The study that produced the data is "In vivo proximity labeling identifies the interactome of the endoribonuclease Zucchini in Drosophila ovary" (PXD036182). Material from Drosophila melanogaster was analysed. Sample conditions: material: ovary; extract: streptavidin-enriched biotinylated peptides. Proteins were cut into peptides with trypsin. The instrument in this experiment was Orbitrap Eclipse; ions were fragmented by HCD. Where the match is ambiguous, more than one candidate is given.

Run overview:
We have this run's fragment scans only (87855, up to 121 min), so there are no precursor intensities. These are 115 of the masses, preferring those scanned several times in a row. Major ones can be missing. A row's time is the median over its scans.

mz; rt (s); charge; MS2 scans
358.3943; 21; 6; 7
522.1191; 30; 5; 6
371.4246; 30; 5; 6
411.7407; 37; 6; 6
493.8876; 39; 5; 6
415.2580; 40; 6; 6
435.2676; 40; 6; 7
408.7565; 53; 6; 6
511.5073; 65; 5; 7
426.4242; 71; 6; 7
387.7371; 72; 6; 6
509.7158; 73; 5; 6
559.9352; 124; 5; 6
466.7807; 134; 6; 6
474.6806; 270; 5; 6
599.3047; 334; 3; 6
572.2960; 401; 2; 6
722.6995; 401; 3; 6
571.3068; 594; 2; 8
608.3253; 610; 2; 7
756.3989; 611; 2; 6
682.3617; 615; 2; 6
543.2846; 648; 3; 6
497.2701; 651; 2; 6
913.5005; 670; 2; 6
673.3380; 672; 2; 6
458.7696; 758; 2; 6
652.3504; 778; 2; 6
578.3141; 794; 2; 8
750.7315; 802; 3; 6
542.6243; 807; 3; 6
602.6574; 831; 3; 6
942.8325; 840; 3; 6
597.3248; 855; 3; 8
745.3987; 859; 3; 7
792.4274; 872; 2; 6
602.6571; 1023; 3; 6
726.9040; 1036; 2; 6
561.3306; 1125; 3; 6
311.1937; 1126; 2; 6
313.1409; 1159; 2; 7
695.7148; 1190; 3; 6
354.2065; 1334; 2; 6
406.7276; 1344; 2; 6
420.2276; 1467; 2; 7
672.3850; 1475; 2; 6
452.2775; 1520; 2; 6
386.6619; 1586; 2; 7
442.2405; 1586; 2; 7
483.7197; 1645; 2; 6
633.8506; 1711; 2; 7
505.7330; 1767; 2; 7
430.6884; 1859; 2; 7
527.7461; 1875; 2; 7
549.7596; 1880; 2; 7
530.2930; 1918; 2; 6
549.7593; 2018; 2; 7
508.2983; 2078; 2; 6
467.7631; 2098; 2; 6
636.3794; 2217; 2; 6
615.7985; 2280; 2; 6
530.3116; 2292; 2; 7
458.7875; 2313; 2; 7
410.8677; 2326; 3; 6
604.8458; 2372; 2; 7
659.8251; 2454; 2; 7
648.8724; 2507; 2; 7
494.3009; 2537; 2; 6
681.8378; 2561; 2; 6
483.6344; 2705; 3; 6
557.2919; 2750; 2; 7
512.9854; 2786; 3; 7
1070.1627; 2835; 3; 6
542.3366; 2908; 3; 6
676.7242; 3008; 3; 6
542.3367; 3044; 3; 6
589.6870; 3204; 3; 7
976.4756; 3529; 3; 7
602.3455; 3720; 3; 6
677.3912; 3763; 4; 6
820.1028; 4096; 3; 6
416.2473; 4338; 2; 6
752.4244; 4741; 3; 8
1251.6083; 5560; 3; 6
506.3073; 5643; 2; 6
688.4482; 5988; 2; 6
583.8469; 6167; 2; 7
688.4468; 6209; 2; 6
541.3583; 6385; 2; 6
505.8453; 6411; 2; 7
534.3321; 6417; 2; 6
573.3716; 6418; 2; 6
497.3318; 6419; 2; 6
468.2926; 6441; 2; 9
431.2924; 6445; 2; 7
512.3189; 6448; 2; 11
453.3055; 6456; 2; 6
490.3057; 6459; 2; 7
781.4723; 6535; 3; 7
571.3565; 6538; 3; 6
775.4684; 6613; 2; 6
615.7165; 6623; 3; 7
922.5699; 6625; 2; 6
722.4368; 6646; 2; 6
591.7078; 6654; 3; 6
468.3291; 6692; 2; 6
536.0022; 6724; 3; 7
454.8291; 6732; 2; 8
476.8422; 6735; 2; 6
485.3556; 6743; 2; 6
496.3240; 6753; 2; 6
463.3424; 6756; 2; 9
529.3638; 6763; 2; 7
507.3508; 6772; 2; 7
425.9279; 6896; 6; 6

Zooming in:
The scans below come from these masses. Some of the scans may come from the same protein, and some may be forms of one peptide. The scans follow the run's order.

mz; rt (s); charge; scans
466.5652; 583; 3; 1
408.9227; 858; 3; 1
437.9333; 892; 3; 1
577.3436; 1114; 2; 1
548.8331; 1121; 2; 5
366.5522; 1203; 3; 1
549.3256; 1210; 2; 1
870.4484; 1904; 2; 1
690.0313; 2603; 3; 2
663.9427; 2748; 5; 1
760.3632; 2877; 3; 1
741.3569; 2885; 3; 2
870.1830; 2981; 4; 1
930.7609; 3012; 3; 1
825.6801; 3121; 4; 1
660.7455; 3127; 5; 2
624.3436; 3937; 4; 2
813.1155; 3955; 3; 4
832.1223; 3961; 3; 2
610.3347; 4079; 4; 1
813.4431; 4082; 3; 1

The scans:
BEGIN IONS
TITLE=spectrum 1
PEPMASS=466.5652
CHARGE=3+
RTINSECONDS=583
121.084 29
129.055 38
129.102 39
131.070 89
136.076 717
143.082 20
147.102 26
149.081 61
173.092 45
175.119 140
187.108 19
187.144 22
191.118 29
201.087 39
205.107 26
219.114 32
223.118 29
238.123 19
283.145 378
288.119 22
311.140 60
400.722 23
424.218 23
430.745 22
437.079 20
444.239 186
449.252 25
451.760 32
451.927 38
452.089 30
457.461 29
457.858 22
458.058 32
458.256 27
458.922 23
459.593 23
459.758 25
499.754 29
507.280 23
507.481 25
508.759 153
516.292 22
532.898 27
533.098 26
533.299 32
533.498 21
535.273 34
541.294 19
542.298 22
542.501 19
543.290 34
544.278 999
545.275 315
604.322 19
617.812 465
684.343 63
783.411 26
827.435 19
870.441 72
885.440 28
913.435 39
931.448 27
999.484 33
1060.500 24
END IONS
Ranking:
1) YFAESVRPGSER (almost certain, 99%)
Peak labels:
| m/z | ion |
|---|---|
| 544.278 | y10++ |
| 136.076 | imm. Y |
| 617.812 | y11++ |
| 283.145 | a2 |
| 444.239 | y8++ |
| 508.759 | y9++ |
| 175.119 | y1 |
| 870.441 | y8-NH3 |
| 684.343 | y6-NH3 |
| 311.140 | b2 |
| 173.092 | int(AE-CO) |
| 201.087 | int(AE) |
| 535.273 | y10-H2O++ |
| 999.484 | y9-NH3 |
| 219.114 | int(FA) |
| 191.118 | int(FA-CO) |
| 499.754 | y9-H2O++ |
| 783.411 | y7-NH3 |
| 400.722 | y7++ |
| 288.119 | int(AES) |
| 187.108 | int(SV) |

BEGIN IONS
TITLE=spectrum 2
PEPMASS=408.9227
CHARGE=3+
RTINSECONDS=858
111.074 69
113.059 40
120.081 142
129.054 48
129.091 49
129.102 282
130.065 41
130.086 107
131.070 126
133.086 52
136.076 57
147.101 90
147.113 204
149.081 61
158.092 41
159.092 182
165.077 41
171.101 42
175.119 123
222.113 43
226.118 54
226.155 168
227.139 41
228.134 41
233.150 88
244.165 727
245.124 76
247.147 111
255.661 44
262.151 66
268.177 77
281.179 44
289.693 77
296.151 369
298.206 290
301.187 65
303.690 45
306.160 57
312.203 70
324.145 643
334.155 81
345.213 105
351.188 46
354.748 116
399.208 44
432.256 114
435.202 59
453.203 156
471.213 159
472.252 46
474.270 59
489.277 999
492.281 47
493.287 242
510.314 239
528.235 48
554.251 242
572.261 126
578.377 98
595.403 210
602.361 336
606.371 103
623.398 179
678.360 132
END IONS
Ranking:
1) KRPQILGGLSR (almost certain, 99%)
Peak labels:
| m/z | ion |
|---|---|
| 489.277 | y5 |
| 602.361 | y6 |
| 493.287 | b4-NH3 |
| 510.314 | b4 |
| 595.403 | a5 |
| 623.398 | b5 |
| 175.119 | y1 |
| 432.256 | y4 |
| 247.147 | b4-NH3++ |
| 606.371 | b5-NH3 |
| 268.177 | b2-NH3 |
| 245.124 | y2-NH3 |
| 312.203 | b5++ |
| 262.151 | y2 |
| 472.252 | y5-NH3 |
| 303.690 | b5-NH3++ |
| 255.661 | b4++ |
| 158.092 | y1-NH3 |
| 228.134 | int(LGG) |

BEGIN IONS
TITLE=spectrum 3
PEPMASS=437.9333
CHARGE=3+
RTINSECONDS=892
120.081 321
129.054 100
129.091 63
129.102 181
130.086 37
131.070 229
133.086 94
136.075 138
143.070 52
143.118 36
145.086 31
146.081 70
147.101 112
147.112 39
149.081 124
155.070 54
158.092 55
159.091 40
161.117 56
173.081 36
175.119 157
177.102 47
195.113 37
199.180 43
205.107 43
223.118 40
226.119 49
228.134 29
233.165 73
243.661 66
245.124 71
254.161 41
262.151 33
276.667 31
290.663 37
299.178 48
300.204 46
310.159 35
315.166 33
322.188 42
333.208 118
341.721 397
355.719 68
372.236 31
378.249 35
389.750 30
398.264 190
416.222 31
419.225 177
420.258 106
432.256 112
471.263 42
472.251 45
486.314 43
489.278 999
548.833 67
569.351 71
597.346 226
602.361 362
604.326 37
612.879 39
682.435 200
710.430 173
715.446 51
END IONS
Against scan 2, the neutral mass is about 87.03 Da heavier. Shared peaks include scan 2's y1, y2, y4, y5 and y6. Shifted by that mass, divided by the ion's charge: scan 2's b4 to 597.346 (b5 here), b4++ to 299.178 (b5++ here), b5 to 710.430 (b6 here), b5++ to 355.719 (b6++ here).
Ranking:
1) SKRPQILGGLSR (almost certain, 99%)
Peak labels:
| m/z | ion |
|---|---|
| 489.278 | y5 |
| 602.361 | y6 |
| 597.346 | b5 |
| 682.435 | a6 |
| 710.430 | b6 |
| 175.119 | y1 |
| 432.256 | y4 |
| 245.124 | y2-NH3 |
| 569.351 | a5 |
| 355.719 | b6++ |
| 548.833 | y10++ |
| 158.092 | y1-NH3 |
| 715.446 | y7 |
| 226.119 | int(PQ) |
| 299.178 | b5++ |
| 472.251 | y5-NH3 |
| 471.263 | y5-H2O |
| 254.161 | int(RP) |
| 612.879 | y11++ |
| 290.663 | b5-NH3++ |
| 262.151 | y2 |
| 315.166 | int(GGLS) |
| 372.236 | b3 |
| 228.134 | int(LGG) |

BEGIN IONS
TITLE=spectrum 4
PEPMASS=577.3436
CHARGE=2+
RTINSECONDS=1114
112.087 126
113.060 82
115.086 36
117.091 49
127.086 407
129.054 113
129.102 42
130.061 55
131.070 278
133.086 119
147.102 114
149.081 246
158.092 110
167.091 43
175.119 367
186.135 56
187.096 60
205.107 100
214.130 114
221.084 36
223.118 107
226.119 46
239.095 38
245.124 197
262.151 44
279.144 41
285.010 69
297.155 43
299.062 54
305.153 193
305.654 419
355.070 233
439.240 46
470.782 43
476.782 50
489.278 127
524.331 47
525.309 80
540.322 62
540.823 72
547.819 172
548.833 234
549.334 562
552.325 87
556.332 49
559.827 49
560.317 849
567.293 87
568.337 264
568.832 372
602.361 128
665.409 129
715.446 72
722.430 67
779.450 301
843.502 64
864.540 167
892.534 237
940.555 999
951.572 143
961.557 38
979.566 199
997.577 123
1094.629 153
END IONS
Against scan 2, this peptide measures about 71.07 Da lighter. Recurring here: scan 2's y1, y2, y5 and y6. Shifted by that mass: scan 2's b4 to 439.240 (b3 here), b5 to 552.325 (b4 here).
Ranking:
1) [Carbamidomethyl]-RPQILGGLSR (more likely than not, 80%)
Peak labels:
| m/z | ion |
|---|---|
| 940.555 | y9 |
| 568.832 | precursor-NH3++ |
| 175.119 | y1 |
| 779.450 | b7 |
| 568.337 | precursor-H2O++ |
| 892.534 | b8 |
| 979.566 | b9 |
| 245.124 | y2-NH3 |
| 864.540 | a8 |
| 951.572 | a9 |
| 665.409 | b5 |
| 602.361 | y6 |
| 489.278 | y5 |
| 112.087 | imm. R-NH3 |
| 214.130 | b1 |
| 158.092 | y1-NH3 |
| 552.325 | b4 |
| 715.446 | y7 |
| 722.430 | b6 |
| 843.502 | y8 |
| 186.135 | a1 |
| 524.331 | a4 |
| 226.119 | int(PQ) |
| 439.240 | b3 |
| 262.151 | y2 |
| 470.782 | y9++ |
| 961.557 | b9-H2O |

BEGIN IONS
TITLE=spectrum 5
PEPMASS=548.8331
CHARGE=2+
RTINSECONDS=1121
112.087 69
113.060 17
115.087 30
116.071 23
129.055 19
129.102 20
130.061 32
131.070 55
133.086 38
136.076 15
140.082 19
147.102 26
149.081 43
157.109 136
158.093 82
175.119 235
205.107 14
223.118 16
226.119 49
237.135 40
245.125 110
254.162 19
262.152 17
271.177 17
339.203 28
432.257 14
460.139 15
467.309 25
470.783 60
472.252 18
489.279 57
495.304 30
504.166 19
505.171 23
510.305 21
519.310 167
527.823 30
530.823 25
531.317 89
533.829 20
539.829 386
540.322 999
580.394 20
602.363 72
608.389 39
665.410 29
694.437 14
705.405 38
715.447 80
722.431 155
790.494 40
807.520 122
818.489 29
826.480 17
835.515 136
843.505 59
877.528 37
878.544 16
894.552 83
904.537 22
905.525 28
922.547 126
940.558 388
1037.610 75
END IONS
Against scan 2, the neutral mass is about 128.09 Da lighter. The peaks in common include scan 2's y1, y2, y4, y5 and y6. Moved by the same mass: that scan's b5 to 495.304 (b4 here).
Ranking:
1) RPQILGGLSR (almost certain, 99%)
Peak labels:
| m/z | ion |
|---|---|
| 540.322 | precursor-NH3++ |
| 940.558 | y9 |
| 539.829 | precursor-H2O++ |
| 175.119 | y1 |
| 722.431 | b7 |
| 835.515 | b8 |
| 157.109 | y1-H2O |
| 922.547 | b9 |
| 807.520 | a8 |
| 245.125 | y2-NH3 |
| 894.552 | a9 |
| 158.093 | y1-NH3 |
| 715.447 | y7 |
| 602.363 | y6 |
| 112.087 | imm. R-NH3 |
| 470.783 | y9++ |
| 843.505 | y8 |
| 489.279 | y5 |
| 226.119 | int(PQ) |
| 237.135 | b2-NH3 |
| 608.389 | b5 |
| 705.405 | b7-NH3 |
| 495.304 | b4 |
| 665.410 | b6 |
| 818.489 | b8-NH3 |
| 905.525 | b9-NH3 |
| 339.203 | int(PQI) |
| 467.309 | a4 |
| 904.537 | b9-H2O |
| 580.394 | a5 |
| 254.162 | b2 |
| 472.252 | y5-NH3 |
| 262.152 | y2 |
| 826.480 | y8-NH3 |
| 694.437 | a7 |
| 432.257 | y4 |

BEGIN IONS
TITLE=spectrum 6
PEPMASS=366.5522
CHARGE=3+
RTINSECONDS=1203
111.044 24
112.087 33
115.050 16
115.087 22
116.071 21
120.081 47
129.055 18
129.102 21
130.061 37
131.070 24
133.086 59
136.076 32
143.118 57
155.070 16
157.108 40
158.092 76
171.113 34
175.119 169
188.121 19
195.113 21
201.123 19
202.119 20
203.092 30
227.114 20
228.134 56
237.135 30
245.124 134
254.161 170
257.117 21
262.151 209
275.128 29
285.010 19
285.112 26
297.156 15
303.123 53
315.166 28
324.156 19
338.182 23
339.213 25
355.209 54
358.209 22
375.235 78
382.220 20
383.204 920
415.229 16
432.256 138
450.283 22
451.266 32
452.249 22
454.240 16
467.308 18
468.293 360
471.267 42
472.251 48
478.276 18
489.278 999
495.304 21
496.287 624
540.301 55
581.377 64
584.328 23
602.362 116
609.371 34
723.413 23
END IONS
Compared with scan 5, this peptide measures about 0.98 Da heavier. Recurring here: that scan's b2, y1, y2, y4, y5 and y6. Shifted by that mass: scan 5's b4 to 496.287, b5 to 609.371, b7 to 723.413.
Ranking:
1) RPQ[Deamidated]ILGGLSR (almost certain, 99%)
Peak labels:
| m/z | ion |
|---|---|
| 489.278 | y5 |
| 383.204 | b3 |
| 496.287 | b4 |
| 468.293 | a4 |
| 262.151 | y2 |
| 254.161 | b2 |
| 175.119 | y1 |
| 432.256 | y4 |
| 245.124 | y2-NH3 |
| 602.362 | y6 |
| 375.235 | y3 |
| 158.092 | y1-NH3 |
| 581.377 | a5 |
| 143.118 | int(LG-CO) |
| 228.134 | int(LGG) |
| 355.209 | a3 |
| 472.251 | y5-NH3 |
| 157.108 | y1-H2O |
| 609.371 | b5 |
| 171.113 | int(LG) |
| 112.087 | imm. R-NH3 |
| 237.135 | b2-NH3 |
| 315.166 | int(GGLS) |
| 723.413 | b7 |
| 358.209 | y3-NH3 |
| 188.121 | y3++ |
| 201.123 | int(LS) |
| 478.276 | b4-H2O |
| 115.050 | int(GG) |
| 415.229 | y4-NH3 |

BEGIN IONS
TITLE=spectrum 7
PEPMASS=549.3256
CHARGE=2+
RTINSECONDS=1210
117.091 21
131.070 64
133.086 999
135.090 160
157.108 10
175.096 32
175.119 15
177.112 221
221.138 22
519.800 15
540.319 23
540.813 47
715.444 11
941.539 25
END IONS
Against scan 5, this peptide measures about 0.99 Da heavier. Recurring here: that scan's y1 and y7. Shifted by that mass: scan 5's y9 to 941.539.
Ranking:
1) RPQ[Deamidated]ILGGLSR (highly likely, 85%)
Peak labels:
| m/z | ion |
|---|---|
| 540.813 | precursor-NH3++ |
| 941.539 | y9 |
| 540.319 | precursor-H2O++ |
| 175.119 | y1 |
| 715.444 | y7 |
| 157.108 | y1-H2O |

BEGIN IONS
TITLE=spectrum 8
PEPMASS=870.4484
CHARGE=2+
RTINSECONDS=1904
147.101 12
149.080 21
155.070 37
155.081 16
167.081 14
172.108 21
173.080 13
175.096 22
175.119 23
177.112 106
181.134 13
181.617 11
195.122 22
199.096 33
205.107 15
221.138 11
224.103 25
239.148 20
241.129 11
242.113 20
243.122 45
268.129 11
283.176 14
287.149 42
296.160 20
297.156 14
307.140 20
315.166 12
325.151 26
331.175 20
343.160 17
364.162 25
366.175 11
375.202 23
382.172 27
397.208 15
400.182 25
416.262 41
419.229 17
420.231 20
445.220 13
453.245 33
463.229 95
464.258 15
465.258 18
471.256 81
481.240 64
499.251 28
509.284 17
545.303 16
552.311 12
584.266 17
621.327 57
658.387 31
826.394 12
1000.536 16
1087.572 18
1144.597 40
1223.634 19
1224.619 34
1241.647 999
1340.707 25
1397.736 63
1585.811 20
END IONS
Ranking:
1) GPSTGVPGSENVIEAVAR (almost certain, 99%)
Peak labels:
| m/z | ion |
|---|---|
| 1241.647 | y12 |
| 471.256 | a6 |
| 481.240 | b6-H2O |
| 1397.736 | y14 |
| 621.327 | y12++ |
| 416.262 | y4 |
| 1144.597 | y11 |
| 1224.619 | y12-NH3 |
| 658.387 | y6 |
| 499.251 | b6 |
| 382.172 | b5-H2O |
| 325.151 | b4-H2O |
| 1340.707 | y13 |
| 400.182 | b5 |
| 224.103 | b3-H2O |
| 175.119 | y1 |
| 1585.811 | y16 |
| 242.113 | b3 |
| 1223.634 | y12-H2O |
| 1087.572 | y10 |
| 343.160 | b4 |
| 584.266 | int(PGSENV) |
| 545.303 | y5 |
| 155.081 | b2 |
| 1000.536 | y9 |
| 315.166 | a4 |

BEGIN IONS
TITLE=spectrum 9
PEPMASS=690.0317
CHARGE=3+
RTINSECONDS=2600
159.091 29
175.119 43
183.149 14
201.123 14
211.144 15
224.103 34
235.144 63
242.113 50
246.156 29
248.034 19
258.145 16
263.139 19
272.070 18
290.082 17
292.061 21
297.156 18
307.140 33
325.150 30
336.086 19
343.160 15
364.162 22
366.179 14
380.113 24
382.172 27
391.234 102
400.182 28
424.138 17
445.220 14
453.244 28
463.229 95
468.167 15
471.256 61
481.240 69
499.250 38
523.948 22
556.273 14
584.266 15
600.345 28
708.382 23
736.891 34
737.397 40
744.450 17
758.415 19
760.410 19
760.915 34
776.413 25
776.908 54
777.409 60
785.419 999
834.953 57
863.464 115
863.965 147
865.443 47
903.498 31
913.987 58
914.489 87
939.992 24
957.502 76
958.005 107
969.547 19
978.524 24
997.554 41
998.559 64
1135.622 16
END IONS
Against scan 8, this peptide measures about 328.19 Da heavier. Recurring here: that scan's b3, b4, b5, b6 and y1. Moved by the same mass, divided by the ion's charge: scan 8's y4 to 744.450 (y7 here), y12++ to 785.419 (y15++ here).
Ranking:
1) GPSTGVPGSENVIEAVARATR (almost certain, 99%)
Peak labels:
| m/z | ion |
|---|---|
| 785.419 | y15++ |
| 863.965 | y17++ 13C |
| 863.464 | y17++ |
| 958.005 | y19++ 13C |
| 914.489 | y18++ 13C |
| 957.502 | y19++ |
| 481.240 | b6-H2O |
| 471.256 | a6 |
| 777.409 | y15-NH3++ 13C |
| 913.987 | y18++ |
| 834.953 | y16++ |
| 776.908 | y15-NH3++ |
| 242.113 | b3 |
| 175.119 | y1 |
| 737.397 | y14++ 13C |
| 499.250 | b6 |
| 224.103 | b3-H2O |
| 736.891 | y14++ |
| 325.150 | b4-H2O |
| 600.345 | y11++ |
| 400.182 | b5 |
| 382.172 | b5-H2O |
| 776.413 | y15-H2O++ |
| 708.382 | y13++ |
| 969.547 | y9-NH3 |
| 744.450 | y7 |
| 258.145 | int(TGV) |
| 343.160 | b4 |
| 584.266 | int(PGSENV) |

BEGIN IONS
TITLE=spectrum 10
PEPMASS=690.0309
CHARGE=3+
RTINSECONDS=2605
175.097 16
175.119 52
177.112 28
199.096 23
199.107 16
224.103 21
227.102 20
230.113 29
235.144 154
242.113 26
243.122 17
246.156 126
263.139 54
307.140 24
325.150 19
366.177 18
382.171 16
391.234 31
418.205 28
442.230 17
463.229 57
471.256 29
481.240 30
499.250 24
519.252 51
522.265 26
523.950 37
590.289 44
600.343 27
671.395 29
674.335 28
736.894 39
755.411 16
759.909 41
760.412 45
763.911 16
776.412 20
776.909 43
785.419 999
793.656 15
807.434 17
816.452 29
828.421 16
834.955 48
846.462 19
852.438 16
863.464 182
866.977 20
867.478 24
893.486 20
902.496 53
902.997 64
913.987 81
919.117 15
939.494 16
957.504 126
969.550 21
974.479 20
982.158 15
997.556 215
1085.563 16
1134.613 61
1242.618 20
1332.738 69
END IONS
Same precursor as scan 9 and at about the same time. Recurring here: that scan's y1, y11++, y14++, y15++, y16++, y17++, y18++ and y19++.
Ranking:
1) GPSTGVPGSENVIEAVARATR (highly likely, 90%)
Peak labels:
| m/z | ion |
|---|---|
| 785.419 | y15++ |
| 863.464 | y17++ |
| 957.504 | y19++ |
| 913.987 | y18++ |
| 175.119 | y1 |
| 834.955 | y16++ |
| 776.909 | y15-NH3++ |
| 736.894 | y14++ |
| 481.240 | b6-H2O |
| 471.256 | a6 |
| 600.343 | y11++ |
| 242.113 | b3 |
| 499.250 | b6 |
| 224.103 | b3-H2O |
| 969.550 | y9-NH3 |
| 776.412 | y15-H2O++ |
| 325.150 | b4-H2O |
| 442.230 | int(PSTGV) |
| 382.171 | b5-H2O |
| 852.438 | b18-H2O++ |

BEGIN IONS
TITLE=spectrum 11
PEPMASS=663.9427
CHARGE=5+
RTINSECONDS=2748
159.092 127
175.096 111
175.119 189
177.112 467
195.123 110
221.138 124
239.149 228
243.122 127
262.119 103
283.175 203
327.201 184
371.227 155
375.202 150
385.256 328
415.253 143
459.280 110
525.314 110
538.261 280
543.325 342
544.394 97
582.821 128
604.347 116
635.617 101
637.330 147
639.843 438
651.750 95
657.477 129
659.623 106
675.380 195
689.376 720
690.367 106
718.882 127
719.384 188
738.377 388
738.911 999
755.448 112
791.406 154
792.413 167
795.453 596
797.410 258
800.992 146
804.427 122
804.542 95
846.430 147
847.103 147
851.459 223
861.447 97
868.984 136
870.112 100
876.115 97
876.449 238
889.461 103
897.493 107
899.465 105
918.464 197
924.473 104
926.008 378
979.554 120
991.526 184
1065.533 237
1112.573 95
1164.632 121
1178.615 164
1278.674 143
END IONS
Ranking:
1) RPQILGGLSRGDADFVDAIHTSTFAM[Oxidation]GTPIR (highly likely, 90%)
Peak labels:
| m/z | ion |
|---|---|
| 543.325 | y5 |
| 385.256 | y3 |
| 876.449 | b25+++ 13C |
| 239.149 | b4-H2O++ |
| 175.119 | y1 |
| 719.384 | b14++ 13C |
| 991.526 | b19++ |
| 792.413 | b15++ |
| 718.882 | b14++ |
| 525.314 | y5-H2O |
| 690.367 | y6 |
| 899.465 | b17++ |
| 876.115 | b25+++ |
Looks chimeric with: FKGTVAAEGGFLVVNGQKITVFSER, charge 4, m/z 664.36; its peaks: y4 538.261, b6 604.347, y5 637.330, b7 675.380, y6 738.377, b8 804.427, y7 851.459, b9 861.447, b10 918.464, y8 979.554, b11 1065.533, y10 1164.632, b12 1178.615, y11 1278.674

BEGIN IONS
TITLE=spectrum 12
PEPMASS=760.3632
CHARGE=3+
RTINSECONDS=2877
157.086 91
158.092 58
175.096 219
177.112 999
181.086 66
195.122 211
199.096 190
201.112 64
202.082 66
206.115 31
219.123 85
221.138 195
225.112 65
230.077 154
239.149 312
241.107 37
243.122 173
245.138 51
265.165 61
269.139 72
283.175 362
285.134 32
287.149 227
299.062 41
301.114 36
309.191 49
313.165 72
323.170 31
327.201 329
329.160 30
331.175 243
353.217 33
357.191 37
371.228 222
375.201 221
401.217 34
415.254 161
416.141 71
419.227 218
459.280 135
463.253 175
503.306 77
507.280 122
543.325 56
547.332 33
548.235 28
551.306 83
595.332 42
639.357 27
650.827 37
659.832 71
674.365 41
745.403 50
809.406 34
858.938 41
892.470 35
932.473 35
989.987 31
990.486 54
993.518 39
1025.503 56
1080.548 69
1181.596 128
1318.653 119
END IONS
Ranking:
1) [Carbamidomethyl]-GDADFVDAIHTSTFAMGTPIR (more likely than not, 70%)
Peak labels:
| m/z | ion |
|---|---|
| 230.077 | b2 |
| 1181.596 | y11 |
| 1318.653 | y12 |
| 416.141 | b4 |
| 659.832 | y12++ |
| 1080.548 | y10 |
| 202.082 | a2 |
| 158.092 | y1-NH3 |
| 543.325 | y5 |
| 1025.503 | y19++ |
| 990.486 | y18++ 13C |
| 745.403 | y7 |
| 674.365 | y6 |
| 858.938 | y16++ |
| 993.518 | y9 |
| 650.827 | y12-H2O++ |
| 301.114 | b3 |
| 892.470 | y8 |
| 932.473 | y17++ |
| 809.406 | y15++ |
| 989.987 | y18++ |

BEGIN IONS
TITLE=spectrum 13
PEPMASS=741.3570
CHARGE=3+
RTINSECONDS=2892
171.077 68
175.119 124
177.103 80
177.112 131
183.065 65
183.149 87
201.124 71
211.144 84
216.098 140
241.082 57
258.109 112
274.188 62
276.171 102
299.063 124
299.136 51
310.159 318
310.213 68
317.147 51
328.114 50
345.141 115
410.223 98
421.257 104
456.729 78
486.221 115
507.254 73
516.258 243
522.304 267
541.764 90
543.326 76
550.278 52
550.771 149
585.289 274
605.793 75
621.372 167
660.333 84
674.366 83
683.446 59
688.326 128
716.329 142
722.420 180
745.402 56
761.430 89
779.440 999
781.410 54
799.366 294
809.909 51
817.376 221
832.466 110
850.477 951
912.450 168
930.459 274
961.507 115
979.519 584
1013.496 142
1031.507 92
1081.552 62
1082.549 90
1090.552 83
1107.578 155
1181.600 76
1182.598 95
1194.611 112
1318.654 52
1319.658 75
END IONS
Ranking:
1) GDADFVDAIHTSTFAMGTPIR (highly likely, 90%)
Peak labels:
| m/z | ion |
|---|---|
| 216.098 | a3 |
| 175.119 | y1 |
| 1182.598 | y11 13C |
| 660.333 | y18+++ |
| 674.366 | y6 |
| 1181.600 | y11 |
| 543.326 | y5 |
| 1319.658 | y12 13C |
| 745.402 | y7 |
| 1318.654 | y12 |

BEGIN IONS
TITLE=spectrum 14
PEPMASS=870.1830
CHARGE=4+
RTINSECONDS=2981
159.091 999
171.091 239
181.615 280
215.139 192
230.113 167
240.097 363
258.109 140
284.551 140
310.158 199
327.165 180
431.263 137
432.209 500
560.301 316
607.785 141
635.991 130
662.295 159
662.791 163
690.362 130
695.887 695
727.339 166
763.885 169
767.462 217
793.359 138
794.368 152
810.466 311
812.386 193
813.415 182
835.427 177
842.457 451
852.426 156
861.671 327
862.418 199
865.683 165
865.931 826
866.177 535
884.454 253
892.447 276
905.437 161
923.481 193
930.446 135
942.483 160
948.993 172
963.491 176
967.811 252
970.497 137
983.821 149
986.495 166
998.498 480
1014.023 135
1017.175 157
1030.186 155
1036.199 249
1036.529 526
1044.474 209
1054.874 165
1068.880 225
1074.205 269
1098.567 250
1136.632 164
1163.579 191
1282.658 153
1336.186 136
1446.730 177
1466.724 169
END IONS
Ranking:
1) EQDGFGKRAYMGLQIDYDLRGDYILEVNAK (highly likely, 90%)
Peak labels:
| m/z | ion |
|---|---|
| 865.931 | precursor-NH3++++ |
| 695.887 | y12++ |
| 866.177 | precursor-NH3++++ 13C |
| 240.097 | b2-H2O |
| 560.301 | y5 |
| 892.447 | y15++ |
| 1074.205 | y28+++ |
| 1044.474 | b18++ |
| 1163.579 | y20++ |
| 948.993 | y16++ |
| 230.113 | a2 |
| 727.339 | b13++ |
| 865.683 | precursor-H2O++++ |
| 905.437 | b16++ |
| 662.295 | b12-NH3++ |
| 258.109 | b2 |
| 431.263 | y4 |

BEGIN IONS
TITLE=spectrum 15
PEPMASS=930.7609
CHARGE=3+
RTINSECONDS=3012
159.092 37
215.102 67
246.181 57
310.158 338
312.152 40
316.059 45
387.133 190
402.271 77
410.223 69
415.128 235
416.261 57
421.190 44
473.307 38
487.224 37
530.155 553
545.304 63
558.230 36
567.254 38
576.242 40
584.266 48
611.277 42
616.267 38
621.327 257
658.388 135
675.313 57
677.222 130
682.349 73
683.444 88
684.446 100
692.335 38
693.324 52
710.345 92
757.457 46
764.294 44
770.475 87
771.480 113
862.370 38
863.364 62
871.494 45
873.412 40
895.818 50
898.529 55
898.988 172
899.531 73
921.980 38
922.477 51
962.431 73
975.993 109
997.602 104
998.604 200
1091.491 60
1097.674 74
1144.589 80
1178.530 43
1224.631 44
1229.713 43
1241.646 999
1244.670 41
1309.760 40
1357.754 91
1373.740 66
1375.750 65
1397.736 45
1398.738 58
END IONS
Relative to scan 8, the neutral mass is about 1050.38 Da heavier. Shared peaks include scan 8's y4, y5, y6, y11, y12, y12++ and y14.
Ranking:
1) C[Pyro-carbamidomethyl]GDVDFYPNGPSTGVPGSENVIEAVAR (more likely than not, 70%)
Peak labels:
| m/z | ion |
|---|---|
| 1241.646 | y12 |
| 530.155 | b5 |
| 621.327 | y12++ |
| 415.128 | b4 |
| 387.133 | a4 |
| 658.388 | y6 |
| 677.222 | b6 |
| 975.993 | y20++ |
| 1144.589 | y11 |
| 215.102 | int(DV) |
| 545.304 | y5 |
| 1398.738 | y14 13C |
| 416.261 | y4 |
| 584.266 | int(PGSENV) |
| 757.457 | y7 |
| 871.494 | y8 |
| 316.059 | b3 |
| 1397.736 | y14 |
| 1224.631 | y12-NH3 |

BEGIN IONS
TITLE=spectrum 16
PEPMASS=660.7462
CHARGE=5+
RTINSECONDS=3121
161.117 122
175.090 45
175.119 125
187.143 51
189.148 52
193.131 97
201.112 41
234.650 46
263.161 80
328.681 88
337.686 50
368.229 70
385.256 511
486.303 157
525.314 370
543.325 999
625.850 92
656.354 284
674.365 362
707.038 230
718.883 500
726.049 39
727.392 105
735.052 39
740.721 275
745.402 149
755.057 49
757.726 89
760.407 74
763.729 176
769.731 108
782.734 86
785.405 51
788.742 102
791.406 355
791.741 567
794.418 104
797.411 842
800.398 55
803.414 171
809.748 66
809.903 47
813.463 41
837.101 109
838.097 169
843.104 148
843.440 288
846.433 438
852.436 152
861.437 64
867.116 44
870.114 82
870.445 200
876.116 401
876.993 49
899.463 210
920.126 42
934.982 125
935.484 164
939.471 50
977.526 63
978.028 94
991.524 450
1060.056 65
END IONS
Compared with scan 11, the neutral mass is about 15.98 Da lighter. The peaks in common include scan 11's b14++, b17++, b19++, b25+++, y1, y3 and y5.
Ranking:
1) RPQILGGLSRGDADFVDAIHTSTFAMGTPIR (almost certain, 99%)
Peak labels:
| m/z | ion |
|---|---|
| 543.325 | y5 |
| 385.256 | y3 |
| 718.883 | b14++ |
| 991.524 | b19++ |
| 876.116 | b25+++ |
| 525.314 | y5-H2O |
| 674.365 | y6 |
| 656.354 | y6-H2O |
| 740.721 | b21+++ |
| 707.038 | b20+++ |
| 899.463 | b17++ |
| 803.414 | b23+++ |
| 935.484 | b18++ 13C |
| 486.303 | y4 |
| 852.436 | b24+++ |
| 745.402 | y7 |
| 175.119 | y1 |
| 934.982 | b18++ |
| 769.731 | b22+++ |
| 727.392 | y7-H2O |
| 193.131 | y3++ |
| 625.850 | b12++ |
| 328.681 | y6-H2O++ |
| 263.161 | y5-H2O++ |
| 368.229 | y3-NH3 |
| 1060.056 | b20++ |
| 800.398 | y15-H2O++ |
| 337.686 | y6++ |
| 234.650 | y4-H2O++ |

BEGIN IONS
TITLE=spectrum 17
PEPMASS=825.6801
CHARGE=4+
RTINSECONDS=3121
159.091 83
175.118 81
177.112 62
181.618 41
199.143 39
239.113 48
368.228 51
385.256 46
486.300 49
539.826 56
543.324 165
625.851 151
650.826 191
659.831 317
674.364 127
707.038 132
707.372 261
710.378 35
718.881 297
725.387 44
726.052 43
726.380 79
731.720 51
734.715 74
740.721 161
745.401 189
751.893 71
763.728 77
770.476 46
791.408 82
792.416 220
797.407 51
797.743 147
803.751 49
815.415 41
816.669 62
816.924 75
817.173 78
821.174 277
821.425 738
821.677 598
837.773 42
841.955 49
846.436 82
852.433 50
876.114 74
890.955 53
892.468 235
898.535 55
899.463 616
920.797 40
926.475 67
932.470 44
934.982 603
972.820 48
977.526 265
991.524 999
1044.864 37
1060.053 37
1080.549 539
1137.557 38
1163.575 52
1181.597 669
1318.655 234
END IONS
Same neutral mass as scan 16, in a different charge state and at about the same time. The peaks in common include that scan's b24+++, b25+++, y1, y3, y4, y5, y6 and y7.
Ranking:
1) RPQILGGLSRGDADFVDAIHTSTFAMGTPIR (almost certain, 99%)
Peak labels:
| m/z | ion |
|---|---|
| 991.524 | b19++ |
| 821.425 | precursor-NH3++++ |
| 1181.597 | y11 |
| 899.463 | b17++ |
| 934.982 | b18++ |
| 821.677 | precursor-NH3++++ 13C |
| 1080.549 | y10 |
| 659.831 | y12++ |
| 718.881 | b14++ |
| 821.174 | precursor-H2O++++ |
| 707.372 | y13-H2O++ |
| 892.468 | y8 |
| 1318.655 | y12 |
| 792.416 | b15++ |
| 650.826 | y12-H2O++ |
| 745.401 | y7 |
| 543.324 | y5 |
| 740.721 | b21+++ |
| 625.851 | b12++ |
| 707.038 | b20+++ |
| 674.364 | y6 |
| 175.118 | y1 |
| 876.114 | b25+++ |
| 751.893 | y14++ |
| 926.475 | b18-NH3++ |
| 539.826 | b10++ |
| 890.955 | b17-NH3++ |
| 1163.575 | y11-H2O |
| 368.228 | y3-NH3 |
| 852.433 | b24+++ |
| 841.955 | b16++ |
| 486.300 | y4 |
| 239.113 | int(HT) |
| 385.256 | y3 |
| 932.470 | y17++ |
| 1060.053 | b20++ |

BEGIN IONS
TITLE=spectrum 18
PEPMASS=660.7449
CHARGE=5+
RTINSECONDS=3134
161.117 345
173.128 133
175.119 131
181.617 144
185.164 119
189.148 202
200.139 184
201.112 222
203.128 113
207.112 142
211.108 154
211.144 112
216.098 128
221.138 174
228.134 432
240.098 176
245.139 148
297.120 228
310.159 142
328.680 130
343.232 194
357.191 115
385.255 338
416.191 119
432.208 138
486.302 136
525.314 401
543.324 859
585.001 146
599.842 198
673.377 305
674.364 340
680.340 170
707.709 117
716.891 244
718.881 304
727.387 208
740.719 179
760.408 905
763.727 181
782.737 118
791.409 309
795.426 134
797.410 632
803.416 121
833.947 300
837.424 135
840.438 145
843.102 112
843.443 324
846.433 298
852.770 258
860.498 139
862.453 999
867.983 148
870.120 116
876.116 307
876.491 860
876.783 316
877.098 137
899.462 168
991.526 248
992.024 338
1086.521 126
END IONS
Same neutral mass as scan 17, at another charge and at about the same time. Recurring here: that scan's b19++, b21+++, b25+++, y1, y3, y4, y5 and y6.
Ranking:
1) RPQILGGLSRGDADFVDAIHTSTFAMGTPIR (highly likely, 90%)
Peak labels:
| m/z | ion |
|---|---|
| 543.324 | y5 |
| 228.134 | int(LGG) |
| 525.314 | y5-H2O |
| 674.364 | y6 |
| 385.255 | y3 |
| 992.024 | b19++ 13C |
| 876.116 | b25+++ |
| 718.881 | b14++ |
| 991.526 | b19++ |
| 727.387 | y7-H2O |
| 740.719 | b21+++ |
| 899.462 | b17++ |
| 486.302 | y4 |
| 175.119 | y1 |
| 328.680 | y6-H2O++ |
| 803.416 | b23+++ |
| 416.191 | int(SRGD) |

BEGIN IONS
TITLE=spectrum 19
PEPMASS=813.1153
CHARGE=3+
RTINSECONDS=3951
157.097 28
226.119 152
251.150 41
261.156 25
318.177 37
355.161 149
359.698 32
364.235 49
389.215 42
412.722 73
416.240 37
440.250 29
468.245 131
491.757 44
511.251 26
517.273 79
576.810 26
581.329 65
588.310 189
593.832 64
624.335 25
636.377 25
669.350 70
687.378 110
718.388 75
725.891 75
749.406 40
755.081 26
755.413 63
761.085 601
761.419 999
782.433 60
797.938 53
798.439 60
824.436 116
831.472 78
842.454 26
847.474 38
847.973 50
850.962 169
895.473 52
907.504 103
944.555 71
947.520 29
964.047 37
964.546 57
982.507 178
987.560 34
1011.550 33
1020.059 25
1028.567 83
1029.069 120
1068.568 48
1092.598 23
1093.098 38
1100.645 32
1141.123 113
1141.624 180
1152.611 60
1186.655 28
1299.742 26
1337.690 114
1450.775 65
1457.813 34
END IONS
Ranking:
1) GVPQEIIHLIGQGISAHVAGAAGNK (almost certain, 99%)
Peak labels:
| m/z | ion |
|---|---|
| 761.419 | y23+++ 13C |
| 761.085 | y23+++ |
| 588.310 | y7 |
| 1141.624 | y23++ 13C |
| 982.507 | y11 |
| 850.962 | y18++ |
| 355.161 | int(PQE) |
| 468.245 | int(PQEI) |
| 1029.069 | y21++ 13C |
| 824.436 | y9 |
| 1337.690 | y15 |
| 1141.123 | y23++ |
| 687.378 | y8 |
| 907.504 | y19++ |
| 1028.567 | y21++ |
| 517.273 | y6 |
| 725.891 | y16++ |
| 718.388 | int(PQEIIH) |
| 412.722 | y9++ |
| 669.350 | y15++ |
| 1450.775 | y16 |
| 581.329 | int(PQEII) |
| 1152.611 | y13 |
| 782.433 | y17++ |
| 964.546 | y20++ 13C |
| 895.473 | y10 |
| 364.235 | int(IIH) |
| 491.757 | y11++ |
| 389.215 | y4 |
| 1093.098 | y22++ 13C |
| 964.047 | y20++ |
| 318.177 | y3 |
| 987.560 | b9 |
| 1100.645 | b10 |
| 157.097 | b2 |
| 576.810 | y13++ |
| 511.251 | b5 |
| 842.454 | y18-NH3++ |
| 1020.059 | y21-NH3++ |
| 261.156 | y2 |
| 624.335 | b6 |
| 1092.598 | y22++ |

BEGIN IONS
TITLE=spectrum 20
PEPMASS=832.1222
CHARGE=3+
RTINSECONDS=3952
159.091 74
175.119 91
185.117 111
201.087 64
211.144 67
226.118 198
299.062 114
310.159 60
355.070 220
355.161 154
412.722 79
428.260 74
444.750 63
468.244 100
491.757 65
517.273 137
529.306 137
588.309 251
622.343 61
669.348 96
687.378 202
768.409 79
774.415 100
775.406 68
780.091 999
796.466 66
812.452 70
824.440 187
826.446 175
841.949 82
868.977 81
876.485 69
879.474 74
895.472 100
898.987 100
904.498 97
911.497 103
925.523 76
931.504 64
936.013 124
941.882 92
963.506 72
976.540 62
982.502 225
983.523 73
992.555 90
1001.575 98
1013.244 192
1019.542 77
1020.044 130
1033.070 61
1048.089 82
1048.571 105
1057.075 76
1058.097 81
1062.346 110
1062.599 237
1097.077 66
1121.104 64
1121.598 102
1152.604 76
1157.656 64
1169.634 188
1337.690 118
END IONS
Compared with scan 19, the neutral mass is about 57.02 Da heavier. Recurring here: that scan's y9, y9++, y10, y11, y11++, y13, y15 and y15++. Moved by the same mass, divided by the ion's charge: scan 19's b10 to 1157.656, y18++ to 879.474, y19++ to 936.013, y20++ to 992.555, y21++ to 1057.075.
Ranking:
1) GVPQEIIH[Carbamidomethyl]LIGQGISAHVAGAAGNK (highly likely, 90%)
Peak labels:
| m/z | ion |
|---|---|
| 780.091 | y23+++ |
| 588.309 | y7 |
| 982.502 | y11 |
| 687.378 | y8 |
| 1169.634 | y23++ |
| 824.440 | y9 |
| 826.446 | precursor-NH3+++ |
| 355.161 | int(PQE) |
| 517.273 | y6 |
| 936.013 | y19++ |
| 1337.690 | y15 |
| 1048.571 | y21-NH3++ |
| 1121.598 | y22++ 13C |
| 895.472 | y10 |
| 468.244 | int(PQEI) |
| 904.498 | b17++ |
| 669.348 | y15++ |
| 992.555 | y20++ |
| 412.722 | y9++ |
| 1057.075 | y21++ |
| 1152.604 | y13 |
| 879.474 | y18++ |
| 775.406 | int(PQEIIH[Carbamidomethyl]) |
| 491.757 | y11++ |
| 931.504 | b8 |
| 1157.656 | b10 |
| 1121.104 | y22++ |

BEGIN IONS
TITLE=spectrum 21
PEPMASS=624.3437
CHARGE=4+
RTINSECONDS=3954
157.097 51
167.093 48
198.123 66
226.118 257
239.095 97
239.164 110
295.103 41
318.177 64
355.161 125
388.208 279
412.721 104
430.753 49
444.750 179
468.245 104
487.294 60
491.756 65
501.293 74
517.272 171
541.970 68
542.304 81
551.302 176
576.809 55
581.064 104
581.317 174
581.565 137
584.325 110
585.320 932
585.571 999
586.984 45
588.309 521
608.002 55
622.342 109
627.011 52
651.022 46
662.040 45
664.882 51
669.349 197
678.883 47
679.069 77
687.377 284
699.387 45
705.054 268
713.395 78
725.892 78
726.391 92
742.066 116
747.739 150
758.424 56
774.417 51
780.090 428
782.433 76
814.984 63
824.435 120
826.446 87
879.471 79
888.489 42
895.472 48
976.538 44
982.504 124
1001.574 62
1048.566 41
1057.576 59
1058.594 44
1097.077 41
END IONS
Same neutral mass as scan 20, at another charge and at about the same time. Recurring here: scan 20's y9, y9++, y10, y11, y11++, y15++, y18++ and y23+++.
Ranking:
1) GVPQEIIH[Carbamidomethyl]LIGQGISAHVAGAAGNK (more likely than not, 80%)
Peak labels:
| m/z | ion |
|---|---|
| 585.571 | y23++++ 13C |
| 585.320 | y23++++ |
| 588.309 | y7 |
| 780.090 | y23+++ |
| 687.377 | y8 |
| 705.054 | y21+++ |
| 669.349 | y15++ |
| 517.272 | y6 |
| 747.739 | y22+++ |
| 355.161 | int(PQE) |
| 982.504 | y11 |
| 824.435 | y9 |
| 468.245 | int(PQEI) |
| 412.721 | y9++ |
| 726.391 | b22+++ |
| 879.471 | y18++ |
| 725.892 | y16++ |
| 782.433 | y17++ |
| 491.756 | y11++ |
| 318.177 | y3 |
| 576.809 | y13++ |
| 157.097 | b2 |
| 895.472 | y10 |
| 662.040 | y20+++ |
| 1048.566 | y21-NH3++ |

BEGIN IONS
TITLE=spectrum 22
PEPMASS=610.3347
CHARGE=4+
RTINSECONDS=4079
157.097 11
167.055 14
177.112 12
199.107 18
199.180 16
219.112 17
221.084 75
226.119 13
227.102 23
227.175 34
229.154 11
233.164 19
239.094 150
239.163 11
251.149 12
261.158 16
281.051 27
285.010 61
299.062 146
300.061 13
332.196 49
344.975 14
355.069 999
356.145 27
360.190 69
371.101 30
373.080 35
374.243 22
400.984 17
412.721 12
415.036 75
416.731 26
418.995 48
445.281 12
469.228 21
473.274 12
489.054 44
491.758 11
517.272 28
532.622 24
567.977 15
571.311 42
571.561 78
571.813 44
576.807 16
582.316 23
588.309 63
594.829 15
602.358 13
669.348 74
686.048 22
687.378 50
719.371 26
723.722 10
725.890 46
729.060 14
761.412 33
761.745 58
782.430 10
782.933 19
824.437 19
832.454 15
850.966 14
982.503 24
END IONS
Relative to scan 19, the neutral mass is about 0.99 Da heavier. The peaks in common include scan 19's y9++, y11, y11++, y13++, y15++, y16++, y17++ and y18++. Moved by the same mass, divided by the ion's charge: that scan's y23+++ to 761.412.
Ranking:
1) GVPQ[Deamidated]EIIHLIGQGISAHVAGAAGNK (highly likely, 90%)
Peak labels:
| m/z | ion |
|---|---|
| 669.348 | y15++ |
| 588.309 | y7 |
| 761.745 | y23+++ 13C |
| 687.378 | y8 |
| 725.890 | y16++ |
| 571.813 | b11-NH3++ 13C |
| 571.311 | b11-NH3++ |
| 761.412 | y23+++ |
| 517.272 | y6 |
| 982.503 | y11 |
| 686.048 | y21+++ |
| 782.933 | y17++ 13C |
| 824.437 | y9 |
| 261.158 | y2 |
| 576.807 | y13++ |
| 729.060 | y22+++ |
| 850.966 | y18++ |
| 412.721 | y9++ |
| 491.758 | y11++ |
| 157.097 | b2 |
| 782.430 | y17++ |

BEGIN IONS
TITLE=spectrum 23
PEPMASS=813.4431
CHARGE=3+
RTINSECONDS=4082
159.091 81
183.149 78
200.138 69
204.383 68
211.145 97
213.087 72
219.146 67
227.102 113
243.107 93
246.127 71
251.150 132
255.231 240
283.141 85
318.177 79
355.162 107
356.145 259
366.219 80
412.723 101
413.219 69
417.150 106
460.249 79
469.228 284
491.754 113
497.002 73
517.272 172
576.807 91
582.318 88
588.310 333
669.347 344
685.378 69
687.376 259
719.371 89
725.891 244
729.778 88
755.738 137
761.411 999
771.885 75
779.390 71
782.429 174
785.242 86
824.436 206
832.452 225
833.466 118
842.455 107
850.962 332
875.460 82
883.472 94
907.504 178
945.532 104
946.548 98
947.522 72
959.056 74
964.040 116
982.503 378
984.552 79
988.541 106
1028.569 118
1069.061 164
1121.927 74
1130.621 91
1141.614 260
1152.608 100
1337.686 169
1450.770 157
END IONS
Same neutral mass as scan 22, in a different charge state and at about the same time. Shared peaks include scan 22's y11, y11++, y13++, y15++, y16++, y17++, y18++ and y23+++.
Ranking:
1) GVPQ[Deamidated]EIIHLIGQGISAHVAGAAGNK (highly likely, 95%)
Peak labels:
| m/z | ion |
|---|---|
| 761.411 | y23+++ |
| 982.503 | y11 |
| 669.347 | y15++ |
| 588.310 | y7 |
| 850.962 | y18++ |
| 469.228 | int(PQ[Deamidated]EI) |
| 1141.614 | y23++ |
| 687.376 | y8 |
| 356.145 | int(PQ[Deamidated]E) |
| 725.891 | y16++ |
| 824.436 | y9 |
| 907.504 | y19++ |
| 782.429 | y17++ |
| 517.272 | y6 |
| 1337.686 | y15 |
| 1450.770 | y16 |
| 251.150 | int(IH) |
| 1028.569 | y21++ |
| 964.040 | y20++ |
| 227.102 | int(PQ[Deamidated]) |
| 491.754 | y11++ |
| 842.455 | y18-NH3++ |
| 988.541 | b9 |
| 412.723 | y9++ |
| 1152.608 | y13 |
| 243.107 | int(GQG) |
| 576.807 | y13++ |
| 719.371 | int(PQ[Deamidated]EIIH) |
| 875.460 | b8 |
| 460.249 | y5 |
| 318.177 | y3 |

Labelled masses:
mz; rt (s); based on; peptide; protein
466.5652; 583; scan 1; YFAESVRPGSER; Yp3
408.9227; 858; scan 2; KRPQILGGLSR; Yp3
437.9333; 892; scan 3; SKRPQILGGLSR; Yp3
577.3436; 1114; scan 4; [Carbamidomethyl]-RPQILGGLSR (uncertain); Yp3, if the peptide is right
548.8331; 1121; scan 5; RPQILGGLSR; Yp3
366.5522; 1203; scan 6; RPQ[Deamidated]ILGGLSR; Yp3
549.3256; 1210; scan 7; RPQ[Deamidated]ILGGLSR; Yp3
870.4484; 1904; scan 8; GPSTGVPGSENVIEAVAR; Yp3
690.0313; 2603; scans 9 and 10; GPSTGVPGSENVIEAVARATR; Yp3
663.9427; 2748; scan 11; RPQILGGLSRGDADFVDAIHTSTFAM[Oxidation]GTPIR; Yp3
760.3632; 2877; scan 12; [Carbamidomethyl]-GDADFVDAIHTSTFAMGTPIR (uncertain); Yp3, if the peptide is right
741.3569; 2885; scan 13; GDADFVDAIHTSTFAMGTPIR; Yp3
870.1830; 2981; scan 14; EQDGFGKRAYMGLQIDYDLRGDYILEVNAK; Yp3
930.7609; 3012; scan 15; C[Pyro-carbamidomethyl]GDVDFYPNGPSTGVPGSENVIEAVAR (uncertain); Yp3, if the peptide is right
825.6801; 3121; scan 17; RPQILGGLSRGDADFVDAIHTSTFAMGTPIR; Yp3
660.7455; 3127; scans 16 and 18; RPQILGGLSRGDADFVDAIHTSTFAMGTPIR; Yp3
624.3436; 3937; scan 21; GVPQEIIH[Carbamidomethyl]LIGQGISAHVAGAAGNK (uncertain); Yp3, if the peptide is right
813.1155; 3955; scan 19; GVPQEIIHLIGQGISAHVAGAAGNK; Yp3
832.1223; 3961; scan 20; GVPQEIIH[Carbamidomethyl]LIGQGISAHVAGAAGNK; Yp3
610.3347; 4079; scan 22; GVPQ[Deamidated]EIIHLIGQGISAHVAGAAGNK; Yp3
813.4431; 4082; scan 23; GVPQ[Deamidated]EIIHLIGQGISAHVAGAAGNK; Yp3

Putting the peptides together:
- Scans 1, 2, 3, 5, 6, 7, 8, 9, 10, 11, 13, 14, 16, 17, 18, 19, 20, 22 and 23: 10 peptides of Vitellogenin-3 (Yp3, P06607). These scans cover residues 233-257, 279-311, 321-353 and 368-397 of its 420 residues. Scans 4, 12, 15 and 21 may belong here too.